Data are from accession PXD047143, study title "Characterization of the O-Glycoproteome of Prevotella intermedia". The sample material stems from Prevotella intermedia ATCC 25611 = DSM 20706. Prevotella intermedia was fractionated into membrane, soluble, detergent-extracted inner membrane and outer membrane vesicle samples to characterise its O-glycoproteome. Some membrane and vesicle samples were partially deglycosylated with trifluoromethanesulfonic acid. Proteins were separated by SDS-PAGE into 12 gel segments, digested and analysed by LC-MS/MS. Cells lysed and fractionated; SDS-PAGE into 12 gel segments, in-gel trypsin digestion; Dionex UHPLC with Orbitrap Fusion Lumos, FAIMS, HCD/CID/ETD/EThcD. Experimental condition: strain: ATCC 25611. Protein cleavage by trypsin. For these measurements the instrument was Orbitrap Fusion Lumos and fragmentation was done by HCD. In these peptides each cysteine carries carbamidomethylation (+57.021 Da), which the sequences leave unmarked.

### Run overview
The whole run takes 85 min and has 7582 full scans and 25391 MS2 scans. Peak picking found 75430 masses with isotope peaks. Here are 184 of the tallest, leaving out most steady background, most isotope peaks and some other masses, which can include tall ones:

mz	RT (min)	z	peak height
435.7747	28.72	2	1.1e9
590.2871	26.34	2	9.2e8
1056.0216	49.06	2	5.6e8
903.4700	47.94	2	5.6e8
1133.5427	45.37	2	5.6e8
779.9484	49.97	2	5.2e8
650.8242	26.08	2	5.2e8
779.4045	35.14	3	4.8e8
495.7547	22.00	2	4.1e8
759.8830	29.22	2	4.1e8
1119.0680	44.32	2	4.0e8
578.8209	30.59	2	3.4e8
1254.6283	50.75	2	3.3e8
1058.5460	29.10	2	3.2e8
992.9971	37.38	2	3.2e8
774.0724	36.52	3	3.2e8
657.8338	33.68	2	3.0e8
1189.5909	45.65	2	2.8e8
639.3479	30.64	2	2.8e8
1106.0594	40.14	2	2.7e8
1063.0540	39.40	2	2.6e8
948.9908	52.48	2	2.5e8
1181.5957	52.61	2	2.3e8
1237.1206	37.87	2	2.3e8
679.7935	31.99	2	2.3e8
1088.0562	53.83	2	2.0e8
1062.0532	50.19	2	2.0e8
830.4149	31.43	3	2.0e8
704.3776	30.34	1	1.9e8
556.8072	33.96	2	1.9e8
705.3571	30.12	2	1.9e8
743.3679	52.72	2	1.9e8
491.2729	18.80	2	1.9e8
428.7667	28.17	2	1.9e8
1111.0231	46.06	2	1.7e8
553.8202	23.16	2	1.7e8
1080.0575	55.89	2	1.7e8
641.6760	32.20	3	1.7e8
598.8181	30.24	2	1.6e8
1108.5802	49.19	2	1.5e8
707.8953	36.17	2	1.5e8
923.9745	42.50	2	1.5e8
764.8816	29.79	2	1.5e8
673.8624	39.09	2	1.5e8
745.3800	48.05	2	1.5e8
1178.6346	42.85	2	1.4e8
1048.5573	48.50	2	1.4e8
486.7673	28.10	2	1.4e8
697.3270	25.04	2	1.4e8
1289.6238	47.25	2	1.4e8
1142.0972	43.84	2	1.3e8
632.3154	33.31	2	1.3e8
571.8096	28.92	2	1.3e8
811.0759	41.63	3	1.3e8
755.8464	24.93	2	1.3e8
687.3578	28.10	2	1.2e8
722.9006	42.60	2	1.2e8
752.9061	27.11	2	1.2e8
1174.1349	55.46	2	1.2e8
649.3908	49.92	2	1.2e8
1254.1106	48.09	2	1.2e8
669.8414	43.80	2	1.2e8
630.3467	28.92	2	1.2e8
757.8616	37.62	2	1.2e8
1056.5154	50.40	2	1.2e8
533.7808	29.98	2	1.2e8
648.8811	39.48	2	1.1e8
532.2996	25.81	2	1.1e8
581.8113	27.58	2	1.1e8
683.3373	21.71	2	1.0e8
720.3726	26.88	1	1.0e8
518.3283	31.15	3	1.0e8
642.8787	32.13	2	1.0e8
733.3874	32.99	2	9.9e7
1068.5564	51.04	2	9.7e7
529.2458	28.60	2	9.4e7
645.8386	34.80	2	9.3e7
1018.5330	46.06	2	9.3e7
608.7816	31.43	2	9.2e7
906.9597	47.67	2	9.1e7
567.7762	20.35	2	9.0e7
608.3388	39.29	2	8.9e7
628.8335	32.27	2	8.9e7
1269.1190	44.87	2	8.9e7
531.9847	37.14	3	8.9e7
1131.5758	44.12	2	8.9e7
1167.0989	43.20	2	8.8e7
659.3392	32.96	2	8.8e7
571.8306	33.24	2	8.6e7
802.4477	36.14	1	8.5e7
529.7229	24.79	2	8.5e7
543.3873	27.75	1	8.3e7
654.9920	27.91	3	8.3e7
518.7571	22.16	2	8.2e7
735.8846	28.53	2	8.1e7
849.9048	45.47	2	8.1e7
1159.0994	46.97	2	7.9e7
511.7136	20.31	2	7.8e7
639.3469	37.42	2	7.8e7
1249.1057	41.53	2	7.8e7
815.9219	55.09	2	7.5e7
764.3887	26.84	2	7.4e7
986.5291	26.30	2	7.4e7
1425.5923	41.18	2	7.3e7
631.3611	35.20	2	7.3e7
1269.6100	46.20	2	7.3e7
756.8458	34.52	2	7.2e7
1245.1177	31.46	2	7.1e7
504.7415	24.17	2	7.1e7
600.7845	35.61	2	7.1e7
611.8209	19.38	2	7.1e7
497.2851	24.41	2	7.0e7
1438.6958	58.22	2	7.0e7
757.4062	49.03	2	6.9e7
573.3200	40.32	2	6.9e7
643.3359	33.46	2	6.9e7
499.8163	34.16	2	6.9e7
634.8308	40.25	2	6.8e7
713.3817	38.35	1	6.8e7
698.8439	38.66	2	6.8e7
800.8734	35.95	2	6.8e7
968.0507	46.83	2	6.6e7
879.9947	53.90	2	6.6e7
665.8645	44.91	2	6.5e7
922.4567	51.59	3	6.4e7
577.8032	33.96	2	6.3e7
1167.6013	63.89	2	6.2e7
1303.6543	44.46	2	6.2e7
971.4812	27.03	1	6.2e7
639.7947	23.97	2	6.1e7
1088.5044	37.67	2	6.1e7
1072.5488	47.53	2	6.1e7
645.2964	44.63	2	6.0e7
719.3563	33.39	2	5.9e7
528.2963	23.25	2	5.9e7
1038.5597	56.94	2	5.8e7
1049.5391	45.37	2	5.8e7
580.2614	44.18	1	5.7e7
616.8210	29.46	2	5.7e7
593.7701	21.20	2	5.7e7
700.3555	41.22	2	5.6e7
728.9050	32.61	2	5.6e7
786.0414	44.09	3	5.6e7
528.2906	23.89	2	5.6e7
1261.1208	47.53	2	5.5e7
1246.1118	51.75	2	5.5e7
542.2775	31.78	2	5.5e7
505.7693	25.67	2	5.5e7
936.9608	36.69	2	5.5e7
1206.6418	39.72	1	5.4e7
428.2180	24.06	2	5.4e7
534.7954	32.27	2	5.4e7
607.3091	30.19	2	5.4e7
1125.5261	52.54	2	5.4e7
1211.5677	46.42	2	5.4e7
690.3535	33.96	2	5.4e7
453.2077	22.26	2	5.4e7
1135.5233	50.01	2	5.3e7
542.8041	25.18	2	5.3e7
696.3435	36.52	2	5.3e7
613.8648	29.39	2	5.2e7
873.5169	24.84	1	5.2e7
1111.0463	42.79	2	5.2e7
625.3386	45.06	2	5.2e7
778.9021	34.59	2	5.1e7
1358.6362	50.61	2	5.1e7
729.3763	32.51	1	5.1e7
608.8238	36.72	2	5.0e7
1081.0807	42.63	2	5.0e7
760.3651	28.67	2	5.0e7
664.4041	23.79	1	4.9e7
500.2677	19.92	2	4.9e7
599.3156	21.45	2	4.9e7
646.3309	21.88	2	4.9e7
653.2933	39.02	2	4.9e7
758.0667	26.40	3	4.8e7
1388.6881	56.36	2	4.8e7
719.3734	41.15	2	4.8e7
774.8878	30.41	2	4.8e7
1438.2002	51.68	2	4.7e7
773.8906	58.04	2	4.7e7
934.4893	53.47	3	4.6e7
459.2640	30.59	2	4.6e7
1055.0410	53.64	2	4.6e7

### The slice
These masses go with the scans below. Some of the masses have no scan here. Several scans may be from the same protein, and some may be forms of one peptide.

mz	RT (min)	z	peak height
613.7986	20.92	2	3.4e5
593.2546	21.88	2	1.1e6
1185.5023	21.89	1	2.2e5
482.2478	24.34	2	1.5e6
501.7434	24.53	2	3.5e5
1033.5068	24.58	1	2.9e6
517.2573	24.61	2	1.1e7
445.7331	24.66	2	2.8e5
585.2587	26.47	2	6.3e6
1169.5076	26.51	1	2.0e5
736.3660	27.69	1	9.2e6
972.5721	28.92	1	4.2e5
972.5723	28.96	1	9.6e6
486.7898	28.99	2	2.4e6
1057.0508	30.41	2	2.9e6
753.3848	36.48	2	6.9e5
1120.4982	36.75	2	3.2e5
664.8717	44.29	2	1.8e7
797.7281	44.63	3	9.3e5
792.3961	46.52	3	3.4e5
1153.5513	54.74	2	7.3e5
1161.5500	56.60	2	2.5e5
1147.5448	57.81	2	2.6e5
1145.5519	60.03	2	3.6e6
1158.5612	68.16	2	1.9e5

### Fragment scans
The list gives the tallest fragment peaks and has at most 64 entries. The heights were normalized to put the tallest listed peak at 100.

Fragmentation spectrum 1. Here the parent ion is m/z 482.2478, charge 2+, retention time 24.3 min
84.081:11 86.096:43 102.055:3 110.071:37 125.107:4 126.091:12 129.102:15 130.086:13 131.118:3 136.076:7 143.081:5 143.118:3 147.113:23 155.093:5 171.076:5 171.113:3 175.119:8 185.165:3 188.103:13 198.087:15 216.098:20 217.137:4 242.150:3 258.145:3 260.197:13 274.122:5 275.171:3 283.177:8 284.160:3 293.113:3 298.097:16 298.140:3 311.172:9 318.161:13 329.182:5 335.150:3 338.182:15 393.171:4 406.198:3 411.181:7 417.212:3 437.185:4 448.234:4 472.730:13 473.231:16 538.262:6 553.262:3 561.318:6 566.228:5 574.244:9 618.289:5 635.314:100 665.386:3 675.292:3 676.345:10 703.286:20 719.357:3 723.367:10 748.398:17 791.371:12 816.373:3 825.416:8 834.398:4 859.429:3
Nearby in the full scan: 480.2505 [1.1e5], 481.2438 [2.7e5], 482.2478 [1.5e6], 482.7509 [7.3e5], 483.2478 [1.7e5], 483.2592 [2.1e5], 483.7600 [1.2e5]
Candidate sequences:
1. NTLPAEYR 99%
Source protein: Adenylate cyclase (CUC04_07125, A0A2G9IHC7)
Peak assignments:
mz,ion
86.096,L/I immonium
102.055,E immonium
136.076,Y immonium
175.119,y1
188.103,a2
198.087,b2-18
216.098,b2
293.113,EY internal
298.140,PAE internal
311.172,b3-18
318.161,y5^2
329.182,b3
338.182,y2
538.262,y4
618.289,y5-17
635.314,y5
748.398,y6
Probably co-isolated: HCLYEIK [z=2] - y1 147.113, y2 260.197, b2 298.097, b3 411.181, b4 574.244, y5 665.386, b5 703.286, b6 816.373, y6 825.416

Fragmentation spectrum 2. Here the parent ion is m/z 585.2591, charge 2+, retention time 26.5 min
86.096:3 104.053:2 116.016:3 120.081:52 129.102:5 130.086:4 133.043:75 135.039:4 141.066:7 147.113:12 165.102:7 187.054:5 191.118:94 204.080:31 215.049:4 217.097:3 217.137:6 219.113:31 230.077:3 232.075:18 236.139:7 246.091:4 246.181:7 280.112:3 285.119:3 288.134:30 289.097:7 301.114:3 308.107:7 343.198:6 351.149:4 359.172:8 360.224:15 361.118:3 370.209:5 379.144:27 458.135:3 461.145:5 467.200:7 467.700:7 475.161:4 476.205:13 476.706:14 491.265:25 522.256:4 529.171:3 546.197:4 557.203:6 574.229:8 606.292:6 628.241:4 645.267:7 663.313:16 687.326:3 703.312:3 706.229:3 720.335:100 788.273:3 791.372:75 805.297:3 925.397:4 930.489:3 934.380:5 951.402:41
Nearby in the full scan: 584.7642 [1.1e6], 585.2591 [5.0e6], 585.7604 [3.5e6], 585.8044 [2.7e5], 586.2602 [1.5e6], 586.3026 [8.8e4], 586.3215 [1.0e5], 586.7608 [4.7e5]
Candidate sequences:
1. AFCAGGDMNVK 99%
Source protein: 1,4-dihydroxy-2-naphthoyl-CoA synthase (menB, A0A2A6EHD2)
Peak assignments:
mz,ion
104.053,M immonium
120.081,F immonium
129.102,y1-18
130.086,y1-17
133.043,C(cam) immonium
147.113,y1
191.118,a2
204.080,CA-28 internal
219.113,b2
230.077,GGD internal
232.075,CA internal
246.091,MN internal
246.181,y2
280.112,FC-28 internal
289.097,CAG internal
301.114,AGGD internal
308.107,FC internal
343.198,y3-17
351.149,a3
360.224,y3
361.118,DMN internal
379.144,b3
467.200,y9-18^2
467.700,y9-18^2 M+1
476.205,y9^2
476.706,y9^2 M+1
491.265,y4
606.292,y5
663.313,y6
703.312,y7-17
720.335,y7
791.372,y8
934.380,y9-17
951.402,y9

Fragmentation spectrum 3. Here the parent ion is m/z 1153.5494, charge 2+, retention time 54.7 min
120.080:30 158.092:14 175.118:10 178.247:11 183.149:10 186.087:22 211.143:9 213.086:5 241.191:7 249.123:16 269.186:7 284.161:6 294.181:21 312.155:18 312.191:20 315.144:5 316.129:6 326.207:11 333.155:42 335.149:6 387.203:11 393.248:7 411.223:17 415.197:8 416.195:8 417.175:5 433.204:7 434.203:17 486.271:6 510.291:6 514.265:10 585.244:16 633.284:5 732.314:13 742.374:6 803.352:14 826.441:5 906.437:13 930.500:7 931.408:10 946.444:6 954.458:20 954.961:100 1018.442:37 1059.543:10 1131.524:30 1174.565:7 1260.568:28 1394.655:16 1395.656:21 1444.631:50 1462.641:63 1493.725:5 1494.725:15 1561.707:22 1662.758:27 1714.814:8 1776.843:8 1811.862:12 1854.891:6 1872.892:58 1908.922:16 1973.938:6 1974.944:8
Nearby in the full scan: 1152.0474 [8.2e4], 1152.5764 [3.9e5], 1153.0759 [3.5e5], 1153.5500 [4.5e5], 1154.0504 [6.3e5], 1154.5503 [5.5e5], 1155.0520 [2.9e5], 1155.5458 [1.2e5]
Candidate sequences:
1. NAFTPLTVW(+15.99)EISQAFSYCR 90%
Source protein: 1,4-dihydroxy-2-naphthoyl-CoA synthase (menB, A0A2A6EHD2)
Peak assignments:
mz,ion
120.080,F immonium
158.092,a2
175.118,y1
183.149,PL-28 internal
186.087,b2
211.143,PL internal
249.123,FT internal
294.181,TPL-18 internal
312.191,TPL internal
315.144,b3-18
316.129,b3-17
333.155,b3
335.149,y2
416.195,b4-18
417.175,b4-17
434.203,b4
585.244,y4
732.314,y5
742.374,PLTVW(+15.99)E internal
803.352,y6
826.441,b8-18
931.408,y7
1018.442,y8
1131.524,y9
1260.568,y10
1444.631,y11-18
1462.641,y11
1561.707,y12
1662.758,y13
1854.891,y15-18
1872.892,y15
1973.938,y16
1974.944,y16 M+1

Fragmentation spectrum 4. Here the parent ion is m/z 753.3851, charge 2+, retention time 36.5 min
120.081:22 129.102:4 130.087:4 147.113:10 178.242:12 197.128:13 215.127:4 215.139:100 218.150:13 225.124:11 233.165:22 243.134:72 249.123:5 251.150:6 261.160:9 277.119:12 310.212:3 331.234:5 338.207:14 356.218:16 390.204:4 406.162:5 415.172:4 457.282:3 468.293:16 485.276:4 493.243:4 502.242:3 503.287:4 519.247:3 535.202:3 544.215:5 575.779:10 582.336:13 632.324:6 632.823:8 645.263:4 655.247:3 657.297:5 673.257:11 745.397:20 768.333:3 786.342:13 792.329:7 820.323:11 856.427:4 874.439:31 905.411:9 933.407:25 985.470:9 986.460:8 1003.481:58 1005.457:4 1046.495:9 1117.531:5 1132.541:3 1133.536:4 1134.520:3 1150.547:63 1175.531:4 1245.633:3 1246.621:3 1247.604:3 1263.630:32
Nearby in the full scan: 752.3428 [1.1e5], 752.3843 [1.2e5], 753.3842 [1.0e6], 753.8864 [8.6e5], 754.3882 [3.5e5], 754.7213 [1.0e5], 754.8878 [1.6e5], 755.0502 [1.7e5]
Candidate sequences:
1. EILFEEYNHIAK 99%
Source protein: 1,4-dihydroxy-2-naphthoyl-CoA synthase (menB, A0A2A6EHD2)
Peak assignments:
mz,ion
120.081,F immonium
129.102,y1-18
130.087,y1-17
147.113,y1
215.139,a2
218.150,y2
225.124,b2-18
233.165,LF-28 internal
243.134,b2
249.123,FE-28 internal
251.150,HI internal
261.160,LF internal
277.119,FE internal
331.234,y3
338.207,b3-18
356.218,b3
390.204,LFE internal
406.162,FEE internal
415.172,YNH internal
468.293,y4
485.276,b4-18
493.243,y8-18^2
502.242,y8^2
503.287,b4
519.247,LFEE internal
544.215,EYNH internal
575.779,y9^2
582.336,y5
632.324,b5
745.397,y6
856.427,y7-18
874.439,y7
985.470,y8-18
986.460,y8-17
1003.481,y8
1132.541,y9-18
1133.536,y9-17
1150.547,y9
1175.531,b9
1245.633,y10-18
1246.621,y10-17
1263.630,y10

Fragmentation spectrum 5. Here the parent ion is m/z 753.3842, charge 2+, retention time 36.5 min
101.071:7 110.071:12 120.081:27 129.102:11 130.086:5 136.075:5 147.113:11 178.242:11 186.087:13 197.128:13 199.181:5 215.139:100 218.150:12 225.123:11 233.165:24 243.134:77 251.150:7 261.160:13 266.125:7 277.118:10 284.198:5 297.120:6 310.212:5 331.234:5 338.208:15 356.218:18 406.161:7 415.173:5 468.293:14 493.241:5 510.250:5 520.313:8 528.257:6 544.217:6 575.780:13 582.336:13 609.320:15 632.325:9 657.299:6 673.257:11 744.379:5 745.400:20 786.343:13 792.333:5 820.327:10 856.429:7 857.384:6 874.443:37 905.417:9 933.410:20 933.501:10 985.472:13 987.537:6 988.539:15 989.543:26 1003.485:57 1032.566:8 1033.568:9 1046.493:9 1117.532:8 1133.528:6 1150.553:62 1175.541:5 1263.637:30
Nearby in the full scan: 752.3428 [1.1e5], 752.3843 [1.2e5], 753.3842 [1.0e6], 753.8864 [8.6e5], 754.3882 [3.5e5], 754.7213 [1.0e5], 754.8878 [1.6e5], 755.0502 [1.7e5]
The same precursor as scan 4 and at about the same time. Shared peaks include that scan's y4, y5, y6, y7, y8, y9, y9^2 and y10.
Candidate sequences:
1. EILFEEYNHIAK 99%
Source protein: 1,4-dihydroxy-2-naphthoyl-CoA synthase (menB, A0A2A6EHD2)
Peak assignments:
mz,ion
110.071,H immonium
120.081,F immonium
129.102,y1-18
130.086,y1-17
136.075,Y immonium
147.113,y1
215.139,a2
218.150,y2
225.123,b2-18
233.165,LF-28 internal
243.134,b2
251.150,HI internal
261.160,LF internal
277.118,FE internal
331.234,y3
338.208,b3-18
356.218,b3
406.161,FEE internal
415.173,YNH internal
468.293,y4
493.241,y8-18^2
528.257,YNHI internal
544.217,EYNH internal
575.780,y9^2
582.336,y5
632.325,b5
744.379,precursor-18^2
745.400,y6
856.429,y7-18
874.443,y7
985.472,y8-18
1003.485,y8
1133.528,y9-17
1150.553,y9
1175.541,b9
1263.637,y10

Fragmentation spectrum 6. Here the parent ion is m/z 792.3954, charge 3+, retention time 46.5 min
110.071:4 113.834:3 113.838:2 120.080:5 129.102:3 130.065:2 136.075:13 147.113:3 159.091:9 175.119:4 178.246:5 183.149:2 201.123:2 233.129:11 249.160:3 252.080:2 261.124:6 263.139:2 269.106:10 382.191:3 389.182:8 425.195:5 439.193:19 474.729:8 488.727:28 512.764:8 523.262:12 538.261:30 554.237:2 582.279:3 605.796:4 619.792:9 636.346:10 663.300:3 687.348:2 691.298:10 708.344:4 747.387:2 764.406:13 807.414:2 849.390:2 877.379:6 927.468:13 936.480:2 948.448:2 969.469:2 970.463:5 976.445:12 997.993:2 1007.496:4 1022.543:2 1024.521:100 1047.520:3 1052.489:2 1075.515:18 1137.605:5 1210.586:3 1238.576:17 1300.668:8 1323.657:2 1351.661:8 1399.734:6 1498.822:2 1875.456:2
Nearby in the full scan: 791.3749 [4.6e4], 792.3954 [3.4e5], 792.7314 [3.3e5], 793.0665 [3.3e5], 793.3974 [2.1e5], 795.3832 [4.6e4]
Candidate sequences:
1. MHIGDHWVVYIPYQLGYGAR 99%
Source protein: Peptidyl-prolyl cis-trans isomerase (PIOMA14_I_1814, A0A0S3ULE8)
Peak assignments:
mz,ion
110.071,H immonium
136.075,Y immonium
159.091,W immonium
175.119,y1
233.129,PY-28 internal
261.124,PY internal
263.139,VY internal
269.106,b2
382.191,b3
389.182,PYQ internal
439.193,b7^2
488.727,b8^2
512.764,y9^2
523.262,y5
538.261,b9^2
554.237,b5
619.792,b10^2
636.346,y6
663.300,a6
691.298,b6
764.406,y7
877.379,b7
927.468,y8
948.448,a8
976.445,b8
1007.496,y9-17
1024.521,y9
1047.520,a9
1075.515,b9
1137.605,y10
1210.586,a10
1238.576,b10
1300.668,y11
1351.661,b11
1399.734,y12

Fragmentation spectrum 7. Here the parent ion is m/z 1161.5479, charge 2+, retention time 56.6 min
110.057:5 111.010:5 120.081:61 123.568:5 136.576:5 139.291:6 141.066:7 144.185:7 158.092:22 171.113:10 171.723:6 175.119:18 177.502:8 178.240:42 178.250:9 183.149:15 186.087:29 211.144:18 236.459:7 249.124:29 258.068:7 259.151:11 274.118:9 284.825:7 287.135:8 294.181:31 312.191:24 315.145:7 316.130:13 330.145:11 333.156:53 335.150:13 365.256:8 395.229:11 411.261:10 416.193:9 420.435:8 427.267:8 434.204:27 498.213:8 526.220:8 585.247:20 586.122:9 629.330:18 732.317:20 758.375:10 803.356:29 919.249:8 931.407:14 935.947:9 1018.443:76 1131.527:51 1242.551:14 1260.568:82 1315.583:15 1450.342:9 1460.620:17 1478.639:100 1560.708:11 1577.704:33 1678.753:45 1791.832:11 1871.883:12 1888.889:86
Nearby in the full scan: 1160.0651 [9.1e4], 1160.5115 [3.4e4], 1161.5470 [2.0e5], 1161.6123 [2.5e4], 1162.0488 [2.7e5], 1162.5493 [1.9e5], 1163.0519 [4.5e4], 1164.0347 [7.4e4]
Against scan 3, the neutral mass is about 16.00 Da heavier. Recurring here: that scan's y2, y4, y5, y6, y7, y8, y9 and y10. Moved by the same mass: that scan's y11 to 1478.639, y12 to 1577.704, y13 to 1678.753, y15 to 1888.889.
Candidate sequences:
1. NAFTPLTVW(+31.99)EISQAFSYCR 90%
Source protein: 1,4-dihydroxy-2-naphthoyl-CoA synthase (menB, A0A2A6EHD2)
Peak assignments:
mz,ion
120.081,F immonium
158.092,a2
175.119,y1
183.149,PL-28 internal
186.087,b2
211.144,PL internal
249.124,FT internal
287.135,SQA internal
294.181,TPL-18 internal
312.191,TPL internal
315.145,b3-18
316.130,b3-17
333.156,b3
335.150,y2
411.261,PLTV internal
416.193,b4-18
434.204,b4
498.213,y3
585.247,y4
629.330,PLTVW(+31.99) internal
732.317,y5
758.375,PLTVW(+31.99)E internal
803.356,y6
931.407,y7
935.947,y15-18^2
1018.443,y8
1131.527,y9
1242.551,y10-18
1260.568,y10
1460.620,y11-18
1478.639,y11
1577.704,y12
1678.753,y13
1791.832,y14
1888.889,y15

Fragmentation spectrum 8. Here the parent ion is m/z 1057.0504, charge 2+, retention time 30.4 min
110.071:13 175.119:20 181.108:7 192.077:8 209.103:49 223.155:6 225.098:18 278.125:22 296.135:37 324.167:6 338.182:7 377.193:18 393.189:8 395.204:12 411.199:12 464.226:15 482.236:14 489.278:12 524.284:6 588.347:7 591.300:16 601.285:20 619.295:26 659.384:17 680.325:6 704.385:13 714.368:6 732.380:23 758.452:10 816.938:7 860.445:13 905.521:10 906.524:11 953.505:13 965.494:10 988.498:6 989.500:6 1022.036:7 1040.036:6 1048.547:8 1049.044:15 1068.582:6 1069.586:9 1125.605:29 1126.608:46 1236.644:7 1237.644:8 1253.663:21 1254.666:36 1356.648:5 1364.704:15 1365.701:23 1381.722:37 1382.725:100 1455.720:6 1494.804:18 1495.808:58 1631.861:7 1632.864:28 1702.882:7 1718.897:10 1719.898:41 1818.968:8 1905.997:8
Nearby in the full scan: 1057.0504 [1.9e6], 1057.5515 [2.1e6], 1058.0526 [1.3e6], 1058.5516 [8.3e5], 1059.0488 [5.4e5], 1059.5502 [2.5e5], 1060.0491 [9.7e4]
Candidate sequences:
1. AHSVSHIQQGYFVAVNTVR 99%
Source protein: Adenylate cyclase (CUC04_07125, A0A2G9IHC7)
Peak assignments:
mz,ion
110.071,H immonium
175.119,y1
181.108,a2
209.103,b2
225.098,HS internal
278.125,b3-18
296.135,b3
324.167,HSV internal
338.182,SHI internal
377.193,b4-18
395.204,b4
411.199,HSVS internal
464.226,b5-18
482.236,b5
489.278,y4
588.347,y5
591.300,a6
601.285,b6-18
619.295,b6
659.384,y6
704.385,a7
714.368,b7-18
732.380,b7
758.452,y7
860.445,b8
905.521,y8
906.524,y8 M+1
988.498,b9
989.500,b9 M+1
1048.547,precursor-17^2
1049.044,precursor-17^2 M+1
1068.582,y9
1125.605,y10
1236.644,y11-17
1237.644,y11-17 M+1
1253.663,y11
1364.704,y12-17
1365.701,y12-17 M+1
1381.722,y12
1494.804,y13
1631.861,y14
1718.897,y15

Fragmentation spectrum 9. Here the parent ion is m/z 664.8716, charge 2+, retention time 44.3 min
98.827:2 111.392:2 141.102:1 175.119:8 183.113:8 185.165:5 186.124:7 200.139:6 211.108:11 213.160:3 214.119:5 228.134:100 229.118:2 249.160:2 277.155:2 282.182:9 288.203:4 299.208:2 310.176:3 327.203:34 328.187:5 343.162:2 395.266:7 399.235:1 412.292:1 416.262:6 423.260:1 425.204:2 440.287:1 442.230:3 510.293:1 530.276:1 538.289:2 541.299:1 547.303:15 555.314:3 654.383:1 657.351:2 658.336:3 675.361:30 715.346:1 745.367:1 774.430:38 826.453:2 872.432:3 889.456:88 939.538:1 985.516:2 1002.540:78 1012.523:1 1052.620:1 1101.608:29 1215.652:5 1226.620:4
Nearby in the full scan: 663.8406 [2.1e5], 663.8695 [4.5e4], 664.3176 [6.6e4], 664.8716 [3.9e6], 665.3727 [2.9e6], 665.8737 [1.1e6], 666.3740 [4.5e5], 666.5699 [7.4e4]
Candidate sequences:
1. LNVLDVQMQIR 99%
Source protein: 1,4-dihydroxy-2-naphthoyl-CoA synthase (menB, A0A2A6EHD2)
Peak assignments:
mz,ion
175.119,y1
185.165,VL-28 internal
186.124,NV-28 internal
200.139,a2
211.108,b2-17
213.160,VL internal
214.119,NV internal
228.134,b2
229.118,LD internal
288.203,y2
299.208,a3
310.176,b3-17
327.203,b3
328.187,VLD internal
343.162,DVQ internal
399.235,y3-17
412.292,a4
416.262,y3
423.260,b4-17
440.287,b4
442.230,NVLD internal
530.276,y4-17
538.289,b5-17
547.303,y4
555.314,b5
654.383,b6
658.336,y5-17
675.361,y5
774.430,y6
872.432,y7-17
889.456,y7
985.516,y8-17
1002.540,y8
1101.608,y9
1215.652,y10

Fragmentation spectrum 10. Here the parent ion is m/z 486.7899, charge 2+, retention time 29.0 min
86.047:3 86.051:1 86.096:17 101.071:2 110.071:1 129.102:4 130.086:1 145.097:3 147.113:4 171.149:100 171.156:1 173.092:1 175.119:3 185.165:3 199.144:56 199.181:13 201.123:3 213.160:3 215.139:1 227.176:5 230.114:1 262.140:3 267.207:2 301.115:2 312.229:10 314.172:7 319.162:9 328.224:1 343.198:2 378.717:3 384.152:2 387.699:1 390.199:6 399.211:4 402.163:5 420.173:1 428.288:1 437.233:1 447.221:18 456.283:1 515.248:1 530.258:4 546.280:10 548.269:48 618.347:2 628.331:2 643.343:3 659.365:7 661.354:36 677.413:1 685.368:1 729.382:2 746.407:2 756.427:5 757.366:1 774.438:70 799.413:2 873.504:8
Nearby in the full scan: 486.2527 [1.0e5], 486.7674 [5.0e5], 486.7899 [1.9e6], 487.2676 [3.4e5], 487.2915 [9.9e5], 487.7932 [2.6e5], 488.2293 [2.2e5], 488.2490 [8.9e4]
Candidate sequences:
1. VVLLTGAGDK 99%
Source protein: 1,4-dihydroxy-2-naphthoyl-CoA synthase (menB, A0A2A6EHD2)
Peak assignments:
mz,ion
86.096,L/I immonium
129.102,y1-18
130.086,y1-17
147.113,y1
171.149,a2
185.165,VL-28 internal
199.144,b2
199.181,LL-28 internal
213.160,VL internal
215.139,LT internal
227.176,LL internal
230.114,TGA internal
262.140,y2
301.115,GAGD internal
312.229,b3
319.162,y3
328.224,LLT internal
343.198,LTGA internal
378.717,y8-18^2
390.199,y4
447.221,y5
530.258,y6-18
548.269,y6
643.343,y7-18
661.354,y7
756.427,y8-18
774.438,y8
873.504,y9

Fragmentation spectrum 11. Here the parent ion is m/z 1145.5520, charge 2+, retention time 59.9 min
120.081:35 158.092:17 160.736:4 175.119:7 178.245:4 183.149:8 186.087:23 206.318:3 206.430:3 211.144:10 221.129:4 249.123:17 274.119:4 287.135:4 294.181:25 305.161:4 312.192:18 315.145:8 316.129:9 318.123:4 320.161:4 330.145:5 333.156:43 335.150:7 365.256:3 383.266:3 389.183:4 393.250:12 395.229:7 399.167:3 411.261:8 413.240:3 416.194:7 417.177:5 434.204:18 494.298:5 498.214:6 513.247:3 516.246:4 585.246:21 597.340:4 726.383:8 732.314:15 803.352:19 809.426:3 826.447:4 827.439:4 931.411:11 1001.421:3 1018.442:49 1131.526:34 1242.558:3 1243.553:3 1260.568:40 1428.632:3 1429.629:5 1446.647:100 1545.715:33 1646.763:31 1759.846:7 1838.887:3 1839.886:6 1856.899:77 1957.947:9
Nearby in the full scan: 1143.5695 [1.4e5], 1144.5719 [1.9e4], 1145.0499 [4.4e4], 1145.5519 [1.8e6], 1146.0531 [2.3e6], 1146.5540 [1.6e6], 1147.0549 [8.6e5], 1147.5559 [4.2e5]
Compared with scan 3, this peptide measures about 15.99 Da lighter. Recurring here: that scan's y2, y4, y5, y6, y7, y8, y9 and y10. Moved by the same mass: that scan's y11 to 1446.647, y12 to 1545.715, y13 to 1646.763, y15 to 1856.899, y16 to 1957.947.
Candidate sequences:
1. NAFTPLTVWEISQAFSYCR 99%
Source protein: 1,4-dihydroxy-2-naphthoyl-CoA synthase (menB, A0A2A6EHD2)
Peak assignments:
mz,ion
120.081,F immonium
158.092,a2
175.119,y1
183.149,PL-28 internal
186.087,b2
211.144,PL internal
221.129,FT-28 internal
249.123,FT internal
287.135,SQA internal
294.181,TPL-18 internal
305.161,a3
312.192,TPL internal
315.145,b3-18
316.129,b3-17
318.123,y2-17
320.161,AFT internal
333.156,b3
335.150,y2
411.261,PLTV internal
413.240,TPLT internal
416.194,b4-18
417.177,b4-17
434.204,b4
498.214,y3
513.247,b5-18
516.246,TVWE internal
585.246,y4
597.340,PLTVW internal
726.383,PLTVWE internal
732.314,y5
803.352,y6
826.447,b8-18
931.411,y7
1001.421,y8-17
1018.442,y8
1131.526,y9
1242.558,y10-18
1243.553,y10-18 M+1
1260.568,y10
1428.632,y11-18
1429.629,y11-17
1446.647,y11
1545.715,y12
1646.763,y13
1759.846,y14
1838.887,y15-18
1839.886,y15-17
1856.899,y15
1957.947,y16

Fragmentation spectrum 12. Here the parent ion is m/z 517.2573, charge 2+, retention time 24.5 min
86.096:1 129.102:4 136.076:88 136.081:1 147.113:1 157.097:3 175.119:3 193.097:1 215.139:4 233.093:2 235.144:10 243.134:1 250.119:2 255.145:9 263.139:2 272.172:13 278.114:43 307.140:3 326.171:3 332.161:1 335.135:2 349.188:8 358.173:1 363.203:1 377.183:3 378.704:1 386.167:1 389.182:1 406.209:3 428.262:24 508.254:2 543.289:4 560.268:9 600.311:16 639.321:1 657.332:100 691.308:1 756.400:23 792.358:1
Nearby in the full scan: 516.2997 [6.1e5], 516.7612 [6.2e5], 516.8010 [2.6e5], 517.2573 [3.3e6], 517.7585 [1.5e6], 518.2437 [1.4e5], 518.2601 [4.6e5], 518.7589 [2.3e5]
Candidate sequences:
1. GGYVGGDGVPR 99%
Source protein: 1,4-dihydroxy-2-naphthoyl-CoA synthase (menB, A0A2A6EHD2)
Peak assignments:
mz,ion
129.102,VG-28 internal
136.076,Y immonium
157.097,VG internal
175.119,y1
250.119,a3
255.145,y2-17
263.139,y5-18^2
272.172,y2
278.114,b3
349.188,a4
377.183,b4
378.704,y8^2
428.262,y4
508.254,precursor-18^2
543.289,y5
600.311,y6
639.321,y7-18
657.332,y7
756.400,y8

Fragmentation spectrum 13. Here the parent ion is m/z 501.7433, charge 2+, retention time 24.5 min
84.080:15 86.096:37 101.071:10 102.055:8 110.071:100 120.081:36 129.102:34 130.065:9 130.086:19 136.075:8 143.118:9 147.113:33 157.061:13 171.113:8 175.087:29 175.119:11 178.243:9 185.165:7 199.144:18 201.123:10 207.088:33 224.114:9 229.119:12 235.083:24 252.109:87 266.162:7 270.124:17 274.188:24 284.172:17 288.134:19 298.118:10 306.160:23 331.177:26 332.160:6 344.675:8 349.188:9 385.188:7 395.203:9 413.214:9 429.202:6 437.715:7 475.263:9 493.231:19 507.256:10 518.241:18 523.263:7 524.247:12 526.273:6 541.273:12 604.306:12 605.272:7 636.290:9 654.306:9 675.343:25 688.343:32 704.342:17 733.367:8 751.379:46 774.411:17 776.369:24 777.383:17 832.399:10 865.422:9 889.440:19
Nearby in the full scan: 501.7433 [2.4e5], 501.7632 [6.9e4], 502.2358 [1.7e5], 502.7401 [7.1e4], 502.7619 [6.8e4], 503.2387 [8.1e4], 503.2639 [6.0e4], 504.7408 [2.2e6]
Candidate sequences:
1. HNPFSAW(+15.99)K 90%
Source protein: Adenylate cyclase (CUC04_07125, A0A2G9IHC7)
Peak assignments:
mz,ion
84.080,K-17 immonium
110.071,H immonium
120.081,F immonium
129.102,y1-18
130.086,y1-17
147.113,y1
224.114,a2
235.083,b2-17
252.109,b2
331.177,y2-18
332.160,y2-17
349.188,y2
493.231,precursor-17^2
507.256,y4
605.272,PFSAW(+15.99) internal
636.290,b6-18
654.306,b6
733.367,y6-18
751.379,y6
865.422,y7

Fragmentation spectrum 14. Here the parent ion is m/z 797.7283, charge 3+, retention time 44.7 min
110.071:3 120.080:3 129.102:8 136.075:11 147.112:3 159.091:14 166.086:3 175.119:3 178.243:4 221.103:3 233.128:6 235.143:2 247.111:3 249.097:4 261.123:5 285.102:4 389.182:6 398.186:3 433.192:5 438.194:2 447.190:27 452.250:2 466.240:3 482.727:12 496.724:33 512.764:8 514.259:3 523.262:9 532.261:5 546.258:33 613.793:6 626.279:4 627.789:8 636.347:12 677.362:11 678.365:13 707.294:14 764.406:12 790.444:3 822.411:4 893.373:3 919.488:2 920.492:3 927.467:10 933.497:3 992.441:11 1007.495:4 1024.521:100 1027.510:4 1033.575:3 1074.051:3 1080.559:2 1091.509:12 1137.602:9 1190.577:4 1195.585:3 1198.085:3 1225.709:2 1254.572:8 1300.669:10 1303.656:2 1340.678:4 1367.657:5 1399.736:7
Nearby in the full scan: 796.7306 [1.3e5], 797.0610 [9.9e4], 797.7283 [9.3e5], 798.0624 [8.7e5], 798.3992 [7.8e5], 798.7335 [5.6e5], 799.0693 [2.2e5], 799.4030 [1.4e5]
Against scan 6, the neutral mass is about 16.00 Da heavier. Shared peaks include that scan's y6, y7, y8, y9, y9^2, y10, y11 and y12. Shifted by that mass, divided by the ion's charge: scan 6's b2 to 285.102, b3 to 398.186, b6 to 707.294, b7 to 893.373, b7^2 to 447.190.
Candidate sequences:
1. M(+15.99)HIGDHWVVYIPYQLGYGAR 99%
Source protein: Peptidyl-prolyl cis-trans isomerase (PIOMA14_I_1814, A0A0S3ULE8)
Peak assignments:
mz,ion
110.071,H immonium
136.075,Y immonium
159.091,W immonium
175.119,y1
221.103,b2-64
233.128,PY-28 internal
261.123,PY internal
285.102,b2
389.182,PYQ internal
398.186,b3
447.190,b7^2
466.240,y4
496.724,b8^2
512.764,y9^2
523.262,y5
546.258,b9^2
627.789,b10^2
636.347,y6
707.294,b6
764.406,y7
893.373,b7
927.467,y8
992.441,b8
1007.495,y9-17
1024.521,y9
1027.510,b9-64
1091.509,b9
1137.602,y10
1190.577,b10-64
1254.572,b10
1300.669,y11
1303.656,b11-64
1367.657,b11
1399.736,y12

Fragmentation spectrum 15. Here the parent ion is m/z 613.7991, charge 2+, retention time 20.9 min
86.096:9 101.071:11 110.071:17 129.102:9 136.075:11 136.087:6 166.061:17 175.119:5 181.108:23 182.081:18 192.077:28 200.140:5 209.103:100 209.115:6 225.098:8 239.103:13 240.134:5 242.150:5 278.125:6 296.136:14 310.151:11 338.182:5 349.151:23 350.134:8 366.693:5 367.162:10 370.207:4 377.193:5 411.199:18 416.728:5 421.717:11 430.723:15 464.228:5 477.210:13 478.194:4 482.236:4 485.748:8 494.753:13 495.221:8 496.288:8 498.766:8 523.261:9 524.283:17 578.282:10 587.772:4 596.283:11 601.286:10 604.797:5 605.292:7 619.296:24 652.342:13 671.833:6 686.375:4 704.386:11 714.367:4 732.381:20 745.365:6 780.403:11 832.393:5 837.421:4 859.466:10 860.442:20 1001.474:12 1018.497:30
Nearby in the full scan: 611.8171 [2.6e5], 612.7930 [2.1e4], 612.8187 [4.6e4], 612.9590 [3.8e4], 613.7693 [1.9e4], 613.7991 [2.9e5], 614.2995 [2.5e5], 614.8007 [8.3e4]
Compared with scan 8, the neutral mass is about 886.50 Da lighter. The peaks in common include that scan's b2, b3, b5, b6, b7 and b8. Moved by the same mass: scan 8's y9 to 182.081 (y1 here), y10 to 239.103 (y2 here), y11 to 367.162 (y3 here), y12 to 495.221 (y4 here), y14 to 745.365 (y6 here).
Candidate sequences:
1. AHSVSHIQQGY 99%
Source protein: Adenylate cyclase (CUC04_07125, A0A2G9IHC7)
Peak assignments:
mz,ion
86.096,L/I immonium
101.071,Q immonium
110.071,H immonium
136.075,Y immonium
181.108,a2
182.081,y1
209.103,b2
225.098,HS internal
239.103,y2
242.150,IQ internal
278.125,b3-18
296.136,b3
310.151,b6^2
338.182,SHI internal
349.151,y3-18
350.134,y3-17
366.693,b7^2
367.162,y3
370.207,IQQ internal
377.193,b4-18
411.199,HSVS internal
421.717,b8-18^2
430.723,b8^2
464.228,b5-18
477.210,y4-18
478.194,y4-17
482.236,b5
485.748,b9-18^2
494.753,b9^2
495.221,y4
523.261,b10^2
578.282,y10^2
601.286,b6-18
604.797,precursor-18^2
605.292,precursor-17^2
619.296,b6
704.386,a7
714.367,b7-18
732.381,b7
745.365,y6
832.393,y7
860.442,b8
1001.474,y9-17
1018.497,y9

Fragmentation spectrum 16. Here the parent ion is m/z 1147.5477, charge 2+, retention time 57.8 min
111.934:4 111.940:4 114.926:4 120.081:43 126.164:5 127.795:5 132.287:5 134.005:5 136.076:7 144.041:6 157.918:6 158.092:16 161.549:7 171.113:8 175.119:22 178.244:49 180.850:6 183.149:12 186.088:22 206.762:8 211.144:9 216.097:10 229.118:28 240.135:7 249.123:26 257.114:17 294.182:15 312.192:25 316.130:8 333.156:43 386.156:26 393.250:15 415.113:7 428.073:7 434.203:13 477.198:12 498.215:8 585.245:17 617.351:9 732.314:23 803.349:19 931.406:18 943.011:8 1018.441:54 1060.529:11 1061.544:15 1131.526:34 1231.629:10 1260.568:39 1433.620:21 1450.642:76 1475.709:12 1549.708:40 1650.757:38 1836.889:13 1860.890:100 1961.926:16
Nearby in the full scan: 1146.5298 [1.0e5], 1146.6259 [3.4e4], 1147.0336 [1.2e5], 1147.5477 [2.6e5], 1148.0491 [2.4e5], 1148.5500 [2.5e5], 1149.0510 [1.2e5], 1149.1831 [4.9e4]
Against scan 11, the neutral mass is about 3.99 Da heavier. Shared peaks include scan 11's y3, y4, y5, y6, y7, y8, y9 and y10. Moved by the same mass: scan 11's y11 to 1450.642, y12 to 1549.708, y13 to 1650.757, y15 to 1860.890, y16 to 1961.926.
Candidate sequences:
1. NAFTPLTVW(+3.99)EISQAFSYCR 90%
Source protein: 1,4-dihydroxy-2-naphthoyl-CoA synthase (menB, A0A2A6EHD2)
Peak assignments:
mz,ion
120.081,F immonium
136.076,Y immonium
158.092,a2
175.119,y1
183.149,PL-28 internal
186.088,b2
211.144,PL internal
216.097,SQ internal
249.123,FT internal
294.182,TPL-18 internal
312.192,TPL internal
316.130,b3-17
333.156,b3
434.203,b4
498.215,y3
585.245,y4
732.314,y5
803.349,y6
931.406,y7
1018.441,y8
1131.526,y9
1260.568,y10
1433.620,y11-17
1450.642,y11
1549.708,y12
1650.757,y13
1860.890,y15
1961.926,y16

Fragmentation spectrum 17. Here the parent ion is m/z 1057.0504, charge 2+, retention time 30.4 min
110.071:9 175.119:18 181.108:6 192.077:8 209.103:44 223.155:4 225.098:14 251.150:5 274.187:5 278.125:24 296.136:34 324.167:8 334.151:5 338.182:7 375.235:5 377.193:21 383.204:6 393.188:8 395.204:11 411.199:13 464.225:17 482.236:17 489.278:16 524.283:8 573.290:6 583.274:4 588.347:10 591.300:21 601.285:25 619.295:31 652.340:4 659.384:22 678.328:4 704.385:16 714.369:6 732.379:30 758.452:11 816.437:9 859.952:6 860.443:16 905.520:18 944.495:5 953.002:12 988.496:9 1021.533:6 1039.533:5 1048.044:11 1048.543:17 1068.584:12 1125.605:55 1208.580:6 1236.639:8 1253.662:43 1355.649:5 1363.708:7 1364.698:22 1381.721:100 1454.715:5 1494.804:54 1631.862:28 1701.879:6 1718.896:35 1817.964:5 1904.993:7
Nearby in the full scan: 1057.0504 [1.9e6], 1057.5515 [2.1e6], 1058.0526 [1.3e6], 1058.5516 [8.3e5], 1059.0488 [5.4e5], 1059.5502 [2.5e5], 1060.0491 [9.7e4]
Same precursor as scan 8 and at about the same time. Shared peaks include scan 8's y8, y9, y10, y11, y12, y13, y14 and y15.
Candidate sequences:
1. AHSVSHIQQGYFVAVNTVR 99%
Source protein: Adenylate cyclase (CUC04_07125, A0A2G9IHC7)
Peak assignments:
mz,ion
110.071,H immonium
175.119,y1
181.108,a2
209.103,b2
223.155,HI-28 internal
225.098,HS internal
251.150,HI internal
274.187,y2
278.125,b3-18
296.136,b3
324.167,HSV internal
338.182,SHI internal
375.235,y3
377.193,b4-18
395.204,b4
411.199,HSVS internal
464.225,b5-18
482.236,b5
489.278,y4
588.347,y5
591.300,a6
601.285,b6-18
619.295,b6
659.384,y6
678.328,b12^2
704.385,a7
714.369,b7-18
732.379,b7
758.452,y7
816.437,y14^2
859.952,y15^2
860.443,b8
905.520,y8
944.495,y17-17^2
953.002,y17^2
988.496,b9
1021.533,y18^2
1048.044,precursor-18^2
1048.543,precursor-17^2
1068.584,y9
1125.605,y10
1208.580,b11
1236.639,y11-17
1253.662,y11
1355.649,b12
1363.708,y12-18
1364.698,y12-17
1381.721,y12
1454.715,b13
1494.804,y13
1631.862,y14
1701.879,y15-17
1718.896,y15
1817.964,y16
1904.993,y17

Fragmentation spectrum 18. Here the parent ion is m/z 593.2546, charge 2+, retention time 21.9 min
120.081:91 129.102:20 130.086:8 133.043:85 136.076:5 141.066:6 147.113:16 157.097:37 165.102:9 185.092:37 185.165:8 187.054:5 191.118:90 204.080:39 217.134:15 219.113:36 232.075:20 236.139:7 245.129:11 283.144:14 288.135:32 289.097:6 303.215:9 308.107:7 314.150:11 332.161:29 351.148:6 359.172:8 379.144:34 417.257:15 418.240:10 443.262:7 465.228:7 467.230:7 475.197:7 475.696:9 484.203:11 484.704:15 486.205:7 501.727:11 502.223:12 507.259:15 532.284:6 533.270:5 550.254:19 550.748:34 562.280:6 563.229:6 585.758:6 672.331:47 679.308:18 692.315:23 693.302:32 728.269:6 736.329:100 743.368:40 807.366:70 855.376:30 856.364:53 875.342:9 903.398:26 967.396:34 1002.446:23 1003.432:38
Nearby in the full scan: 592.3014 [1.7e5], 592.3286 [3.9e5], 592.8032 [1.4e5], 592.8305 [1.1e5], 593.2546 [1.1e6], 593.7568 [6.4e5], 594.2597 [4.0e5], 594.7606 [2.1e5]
Compared with scan 2, the neutral mass is about 15.99 Da heavier. Recurring here: that scan's b2, b3 and y1. Moved by the same mass: scan 2's y4 to 507.259, y6 to 679.308, y7 to 736.329, y8 to 807.366, y9 to 967.396.
Candidate sequences:
1. AFCAGGDM(+15.99)NVK 99%
Source protein: 1,4-dihydroxy-2-naphthoyl-CoA synthase (menB, A0A2A6EHD2)
Peak assignments:
mz,ion
120.081,F immonium
129.102,y1-18
130.086,y1-17
133.043,C(cam) immonium
147.113,y1
191.118,a2
219.113,b2
289.097,CAG internal
351.148,a3
379.144,b3
443.262,y4-64
475.197,y9-18^2
475.696,y9-18^2 M+1
484.203,y9^2
507.259,y4
672.331,y7-64
679.308,y6
736.329,y7
743.368,y8-64
807.366,y8
903.398,y9-64
967.396,y9

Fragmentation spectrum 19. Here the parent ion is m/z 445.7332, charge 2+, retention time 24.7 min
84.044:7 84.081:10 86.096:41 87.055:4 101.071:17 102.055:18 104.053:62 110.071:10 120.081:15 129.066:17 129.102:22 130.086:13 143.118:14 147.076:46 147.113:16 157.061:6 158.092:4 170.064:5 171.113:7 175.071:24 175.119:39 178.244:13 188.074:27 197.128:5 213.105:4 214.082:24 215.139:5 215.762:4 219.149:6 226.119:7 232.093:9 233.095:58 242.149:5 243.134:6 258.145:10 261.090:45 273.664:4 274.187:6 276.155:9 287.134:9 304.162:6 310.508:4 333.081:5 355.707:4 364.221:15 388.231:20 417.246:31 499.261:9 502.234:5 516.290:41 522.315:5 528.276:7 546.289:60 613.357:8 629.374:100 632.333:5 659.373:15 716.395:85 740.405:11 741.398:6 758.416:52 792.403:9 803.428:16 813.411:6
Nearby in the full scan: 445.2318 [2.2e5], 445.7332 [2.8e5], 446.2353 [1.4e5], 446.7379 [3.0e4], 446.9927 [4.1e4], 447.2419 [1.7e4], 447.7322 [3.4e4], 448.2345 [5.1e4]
Candidate sequences:
1. SSGLEIER 99%
Source protein: Adenylate cyclase (CUC04_07125, A0A2G9IHC7)
Peak assignments:
mz,ion
84.044,E-18 immonium
86.096,L/I immonium
102.055,E immonium
147.076,a2
157.061,b2-18
158.092,y1-17
175.071,b2
175.119,y1
214.082,b3-18
232.093,b3
258.145,SGL internal
287.134,y2-17
304.162,y2
417.246,y3
528.276,y4-18
546.289,y4
659.373,y5
716.395,y6
803.428,y7
Probably co-isolated: MELQNVR [z=2] - b2 261.090, y2 274.187, y3 388.231, b4 502.234, y4 516.290, y5 629.374, y6 758.416

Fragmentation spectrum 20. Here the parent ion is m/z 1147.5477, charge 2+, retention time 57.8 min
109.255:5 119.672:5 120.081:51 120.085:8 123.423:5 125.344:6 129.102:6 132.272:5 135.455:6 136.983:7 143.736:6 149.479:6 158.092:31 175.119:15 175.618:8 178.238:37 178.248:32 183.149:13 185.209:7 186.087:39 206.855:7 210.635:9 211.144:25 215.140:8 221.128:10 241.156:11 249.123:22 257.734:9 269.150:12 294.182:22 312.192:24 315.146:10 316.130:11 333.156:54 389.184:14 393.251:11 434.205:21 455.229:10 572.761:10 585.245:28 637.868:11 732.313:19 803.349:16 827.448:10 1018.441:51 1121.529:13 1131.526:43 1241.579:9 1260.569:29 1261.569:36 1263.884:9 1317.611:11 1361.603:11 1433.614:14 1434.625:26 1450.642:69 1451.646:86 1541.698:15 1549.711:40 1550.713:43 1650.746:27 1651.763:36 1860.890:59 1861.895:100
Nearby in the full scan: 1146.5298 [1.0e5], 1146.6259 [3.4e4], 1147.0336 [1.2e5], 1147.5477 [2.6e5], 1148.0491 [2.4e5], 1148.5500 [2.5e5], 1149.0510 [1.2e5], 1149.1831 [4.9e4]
Same precursor as scan 16 and at about the same time. Recurring here: that scan's y6, y8, y9, y10, y11, y12, y13 and y15.
Candidate sequences:
1. NAFTPLTVW(+3.99)EISQAFSYCR 90%
Source protein: 1,4-dihydroxy-2-naphthoyl-CoA synthase (menB, A0A2A6EHD2)
Peak assignments:
mz,ion
120.081,F immonium
158.092,a2
175.119,y1
183.149,PL-28 internal
186.087,b2
211.144,PL internal
215.140,LT internal
221.128,FT-28 internal
249.123,FT internal
294.182,TPL-18 internal
312.192,TPL internal
315.146,b3-18
316.130,b3-17
333.156,b3
434.205,b4
585.245,y4
732.313,y5
803.349,y6
1018.441,y8
1131.526,y9
1260.569,y10
1261.569,y10 M+1
1433.614,y11-17
1450.642,y11
1451.646,y11 M+1
1549.711,y12
1550.713,y12 M+1
1650.746,y13
1651.763,y13 M+1
1860.890,y15
1861.895,y15 M+1

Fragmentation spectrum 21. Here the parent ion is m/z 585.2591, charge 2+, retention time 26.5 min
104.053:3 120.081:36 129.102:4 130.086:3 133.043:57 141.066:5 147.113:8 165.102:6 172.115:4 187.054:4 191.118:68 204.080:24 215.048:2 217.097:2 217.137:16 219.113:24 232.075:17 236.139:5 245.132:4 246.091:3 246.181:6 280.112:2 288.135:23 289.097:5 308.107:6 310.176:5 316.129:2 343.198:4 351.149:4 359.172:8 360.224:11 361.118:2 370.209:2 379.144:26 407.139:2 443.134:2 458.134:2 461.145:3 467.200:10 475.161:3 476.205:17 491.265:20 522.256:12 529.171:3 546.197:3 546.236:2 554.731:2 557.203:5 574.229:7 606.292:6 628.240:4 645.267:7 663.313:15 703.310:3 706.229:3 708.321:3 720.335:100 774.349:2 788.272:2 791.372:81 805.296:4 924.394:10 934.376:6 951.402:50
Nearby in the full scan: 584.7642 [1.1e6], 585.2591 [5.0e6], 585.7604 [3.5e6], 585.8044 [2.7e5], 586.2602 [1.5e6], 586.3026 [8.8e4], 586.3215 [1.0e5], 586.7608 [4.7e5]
The same precursor as scan 2 and at about the same time. Recurring here: scan 2's y3, y4, y5, y6, y7, y8, y9 and y9^2.
Candidate sequences:
1. AFCAGGDMNVK 99%
Source protein: 1,4-dihydroxy-2-naphthoyl-CoA synthase (menB, A0A2A6EHD2)
Peak assignments:
mz,ion
104.053,M immonium
120.081,F immonium
129.102,y1-18
130.086,y1-17
133.043,C(cam) immonium
147.113,y1
191.118,a2
204.080,CA-28 internal
219.113,b2
232.075,CA internal
246.091,MN internal
246.181,y2
280.112,FC-28 internal
289.097,CAG internal
308.107,FC internal
343.198,y3-17
351.149,a3
360.224,y3
361.118,DMN internal
379.144,b3
467.200,y9-18^2
476.205,y9^2
491.265,y4
606.292,y5
663.313,y6
703.310,y7-17
720.335,y7
774.349,y8-17
791.372,y8
934.376,y9-17
951.402,y9

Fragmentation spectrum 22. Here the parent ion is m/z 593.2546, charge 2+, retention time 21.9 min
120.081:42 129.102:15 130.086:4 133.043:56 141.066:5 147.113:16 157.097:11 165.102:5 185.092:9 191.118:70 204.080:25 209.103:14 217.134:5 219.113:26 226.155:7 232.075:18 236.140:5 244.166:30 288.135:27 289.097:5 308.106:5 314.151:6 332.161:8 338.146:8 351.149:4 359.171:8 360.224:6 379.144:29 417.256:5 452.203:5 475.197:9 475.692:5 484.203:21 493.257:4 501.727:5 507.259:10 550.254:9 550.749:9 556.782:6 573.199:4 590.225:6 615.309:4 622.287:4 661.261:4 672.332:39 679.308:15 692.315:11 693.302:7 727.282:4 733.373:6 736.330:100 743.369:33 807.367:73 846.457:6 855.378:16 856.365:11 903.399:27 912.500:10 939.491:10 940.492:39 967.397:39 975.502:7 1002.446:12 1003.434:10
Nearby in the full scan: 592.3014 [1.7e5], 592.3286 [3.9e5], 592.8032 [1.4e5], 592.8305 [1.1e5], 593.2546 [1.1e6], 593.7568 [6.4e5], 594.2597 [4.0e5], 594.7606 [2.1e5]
Same precursor as scan 18 and at about the same time. The peaks in common include scan 18's b3, y1, y4, y6, y7, y8, y9 and y9^2.
Candidate sequences:
1. AFCAGGDM(+15.99)NVK 99%
Source protein: 1,4-dihydroxy-2-naphthoyl-CoA synthase (menB, A0A2A6EHD2)
Peak assignments:
mz,ion
120.081,F immonium
129.102,y1-18
130.086,y1-17
133.043,C(cam) immonium
147.113,y1
191.118,a2
204.080,CA-28 internal
219.113,b2
232.075,CA internal
289.097,CAG internal
308.106,FC internal
351.149,a3
360.224,y3
379.144,b3
452.203,y9-64^2
475.197,y9-18^2
475.692,y9-17^2
484.203,y9^2
507.259,y4
615.309,y6-64
622.287,y5
672.332,y7-64
679.308,y6
736.330,y7
743.369,y8-64
807.367,y8
903.399,y9-64
967.397,y9

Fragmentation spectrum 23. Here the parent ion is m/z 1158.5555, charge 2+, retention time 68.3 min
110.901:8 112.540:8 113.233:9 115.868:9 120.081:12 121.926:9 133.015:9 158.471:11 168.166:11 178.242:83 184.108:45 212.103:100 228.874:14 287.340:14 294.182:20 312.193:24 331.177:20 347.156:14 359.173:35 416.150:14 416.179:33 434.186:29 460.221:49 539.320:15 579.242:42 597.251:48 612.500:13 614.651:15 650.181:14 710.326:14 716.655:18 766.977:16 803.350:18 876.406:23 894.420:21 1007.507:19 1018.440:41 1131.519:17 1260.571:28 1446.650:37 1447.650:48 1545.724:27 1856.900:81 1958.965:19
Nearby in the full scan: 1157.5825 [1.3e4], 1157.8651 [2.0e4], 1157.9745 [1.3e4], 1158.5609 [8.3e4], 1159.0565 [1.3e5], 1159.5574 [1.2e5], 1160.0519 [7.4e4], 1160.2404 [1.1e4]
Relative to scan 11, the neutral mass is about 26.01 Da heavier. Recurring here: scan 11's y6, y8, y9, y10, y11, y12 and y15. Shifted by that mass: that scan's b3 to 359.173, b4 to 460.221.
Candidate sequences:
1. (+26.02)-NAFTPLTVWEISQAFSYCR 90%
Source protein: 1,4-dihydroxy-2-naphthoyl-CoA synthase (menB, A0A2A6EHD2)
Peak assignments:
mz,ion
120.081,F immonium
184.108,a2
212.103,b2
294.182,TPL-18 internal
312.193,TPL internal
331.177,a3
359.173,b3
460.221,b4
803.350,y6
1018.440,y8
1131.519,y9
1260.571,y10
1446.650,y11
1447.650,y11 M+1
1545.724,y12
1856.900,y15

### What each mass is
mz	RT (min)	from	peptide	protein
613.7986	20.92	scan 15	AHSVSHIQQGY	Adenylate cyclase (A0A2G9IHC7)
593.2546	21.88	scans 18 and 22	AFCAGGDM(+15.99)NVK	menB
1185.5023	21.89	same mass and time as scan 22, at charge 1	AFCAGGDM(+15.99)NVK	menB
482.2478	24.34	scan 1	NTLPAEYR	Adenylate cyclase (A0A2G9IHC7)
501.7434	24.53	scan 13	HNPFSAW(+15.99)K	Adenylate cyclase (A0A2G9IHC7)
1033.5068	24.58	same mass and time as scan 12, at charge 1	GGYVGGDGVPR	menB
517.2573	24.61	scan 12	GGYVGGDGVPR	menB
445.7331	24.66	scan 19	SSGLEIER	Adenylate cyclase (A0A2G9IHC7)
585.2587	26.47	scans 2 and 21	AFCAGGDMNVK	menB
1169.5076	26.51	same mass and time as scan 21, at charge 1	AFCAGGDMNVK	menB
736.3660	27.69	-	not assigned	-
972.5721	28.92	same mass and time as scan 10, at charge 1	VVLLTGAGDK	menB
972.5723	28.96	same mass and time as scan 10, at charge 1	VVLLTGAGDK	menB
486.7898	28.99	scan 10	VVLLTGAGDK	menB
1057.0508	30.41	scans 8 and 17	AHSVSHIQQGYFVAVNTVR	Adenylate cyclase (A0A2G9IHC7)
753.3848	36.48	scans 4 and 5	EILFEEYNHIAK	menB
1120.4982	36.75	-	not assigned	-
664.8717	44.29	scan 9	LNVLDVQMQIR	menB
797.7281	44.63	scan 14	M(+15.99)HIGDHWVVYIPYQLGYGAR	Peptidyl-prolyl cis-trans isomerase (A0A0S3ULE8)
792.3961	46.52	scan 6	MHIGDHWVVYIPYQLGYGAR	Peptidyl-prolyl cis-trans isomerase (A0A0S3ULE8)
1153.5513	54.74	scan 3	NAFTPLTVW(+15.99)EISQAFSYCR	menB
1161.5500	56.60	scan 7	NAFTPLTVW(+31.99)EISQAFSYCR	menB
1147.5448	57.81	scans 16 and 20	NAFTPLTVW(+3.99)EISQAFSYCR	menB
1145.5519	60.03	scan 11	NAFTPLTVWEISQAFSYCR	menB
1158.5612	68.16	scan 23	(+26.02)-NAFTPLTVWEISQAFSYCR	menB

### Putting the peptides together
- Scans 1, 8, 13, 15, 17 and 19: 5 peptides of Adenylate cyclase (CUC04_07125, A0A2G9IHC7). These scans cover residues 2-9, 23-41 and 151-166 of its 166 residues.
- Scans 2, 3, 4, 5, 7, 9, 10, 11, 12, 16, 18, 20, 21, 22 and 23: 6 peptides of 1,4-dihydroxy-2-naphthoyl-CoA synthase (menB, A0A2A6EHD2). These scans cover residues 16-27, 37-55, 62-82 and 85-106 of its 275 residues.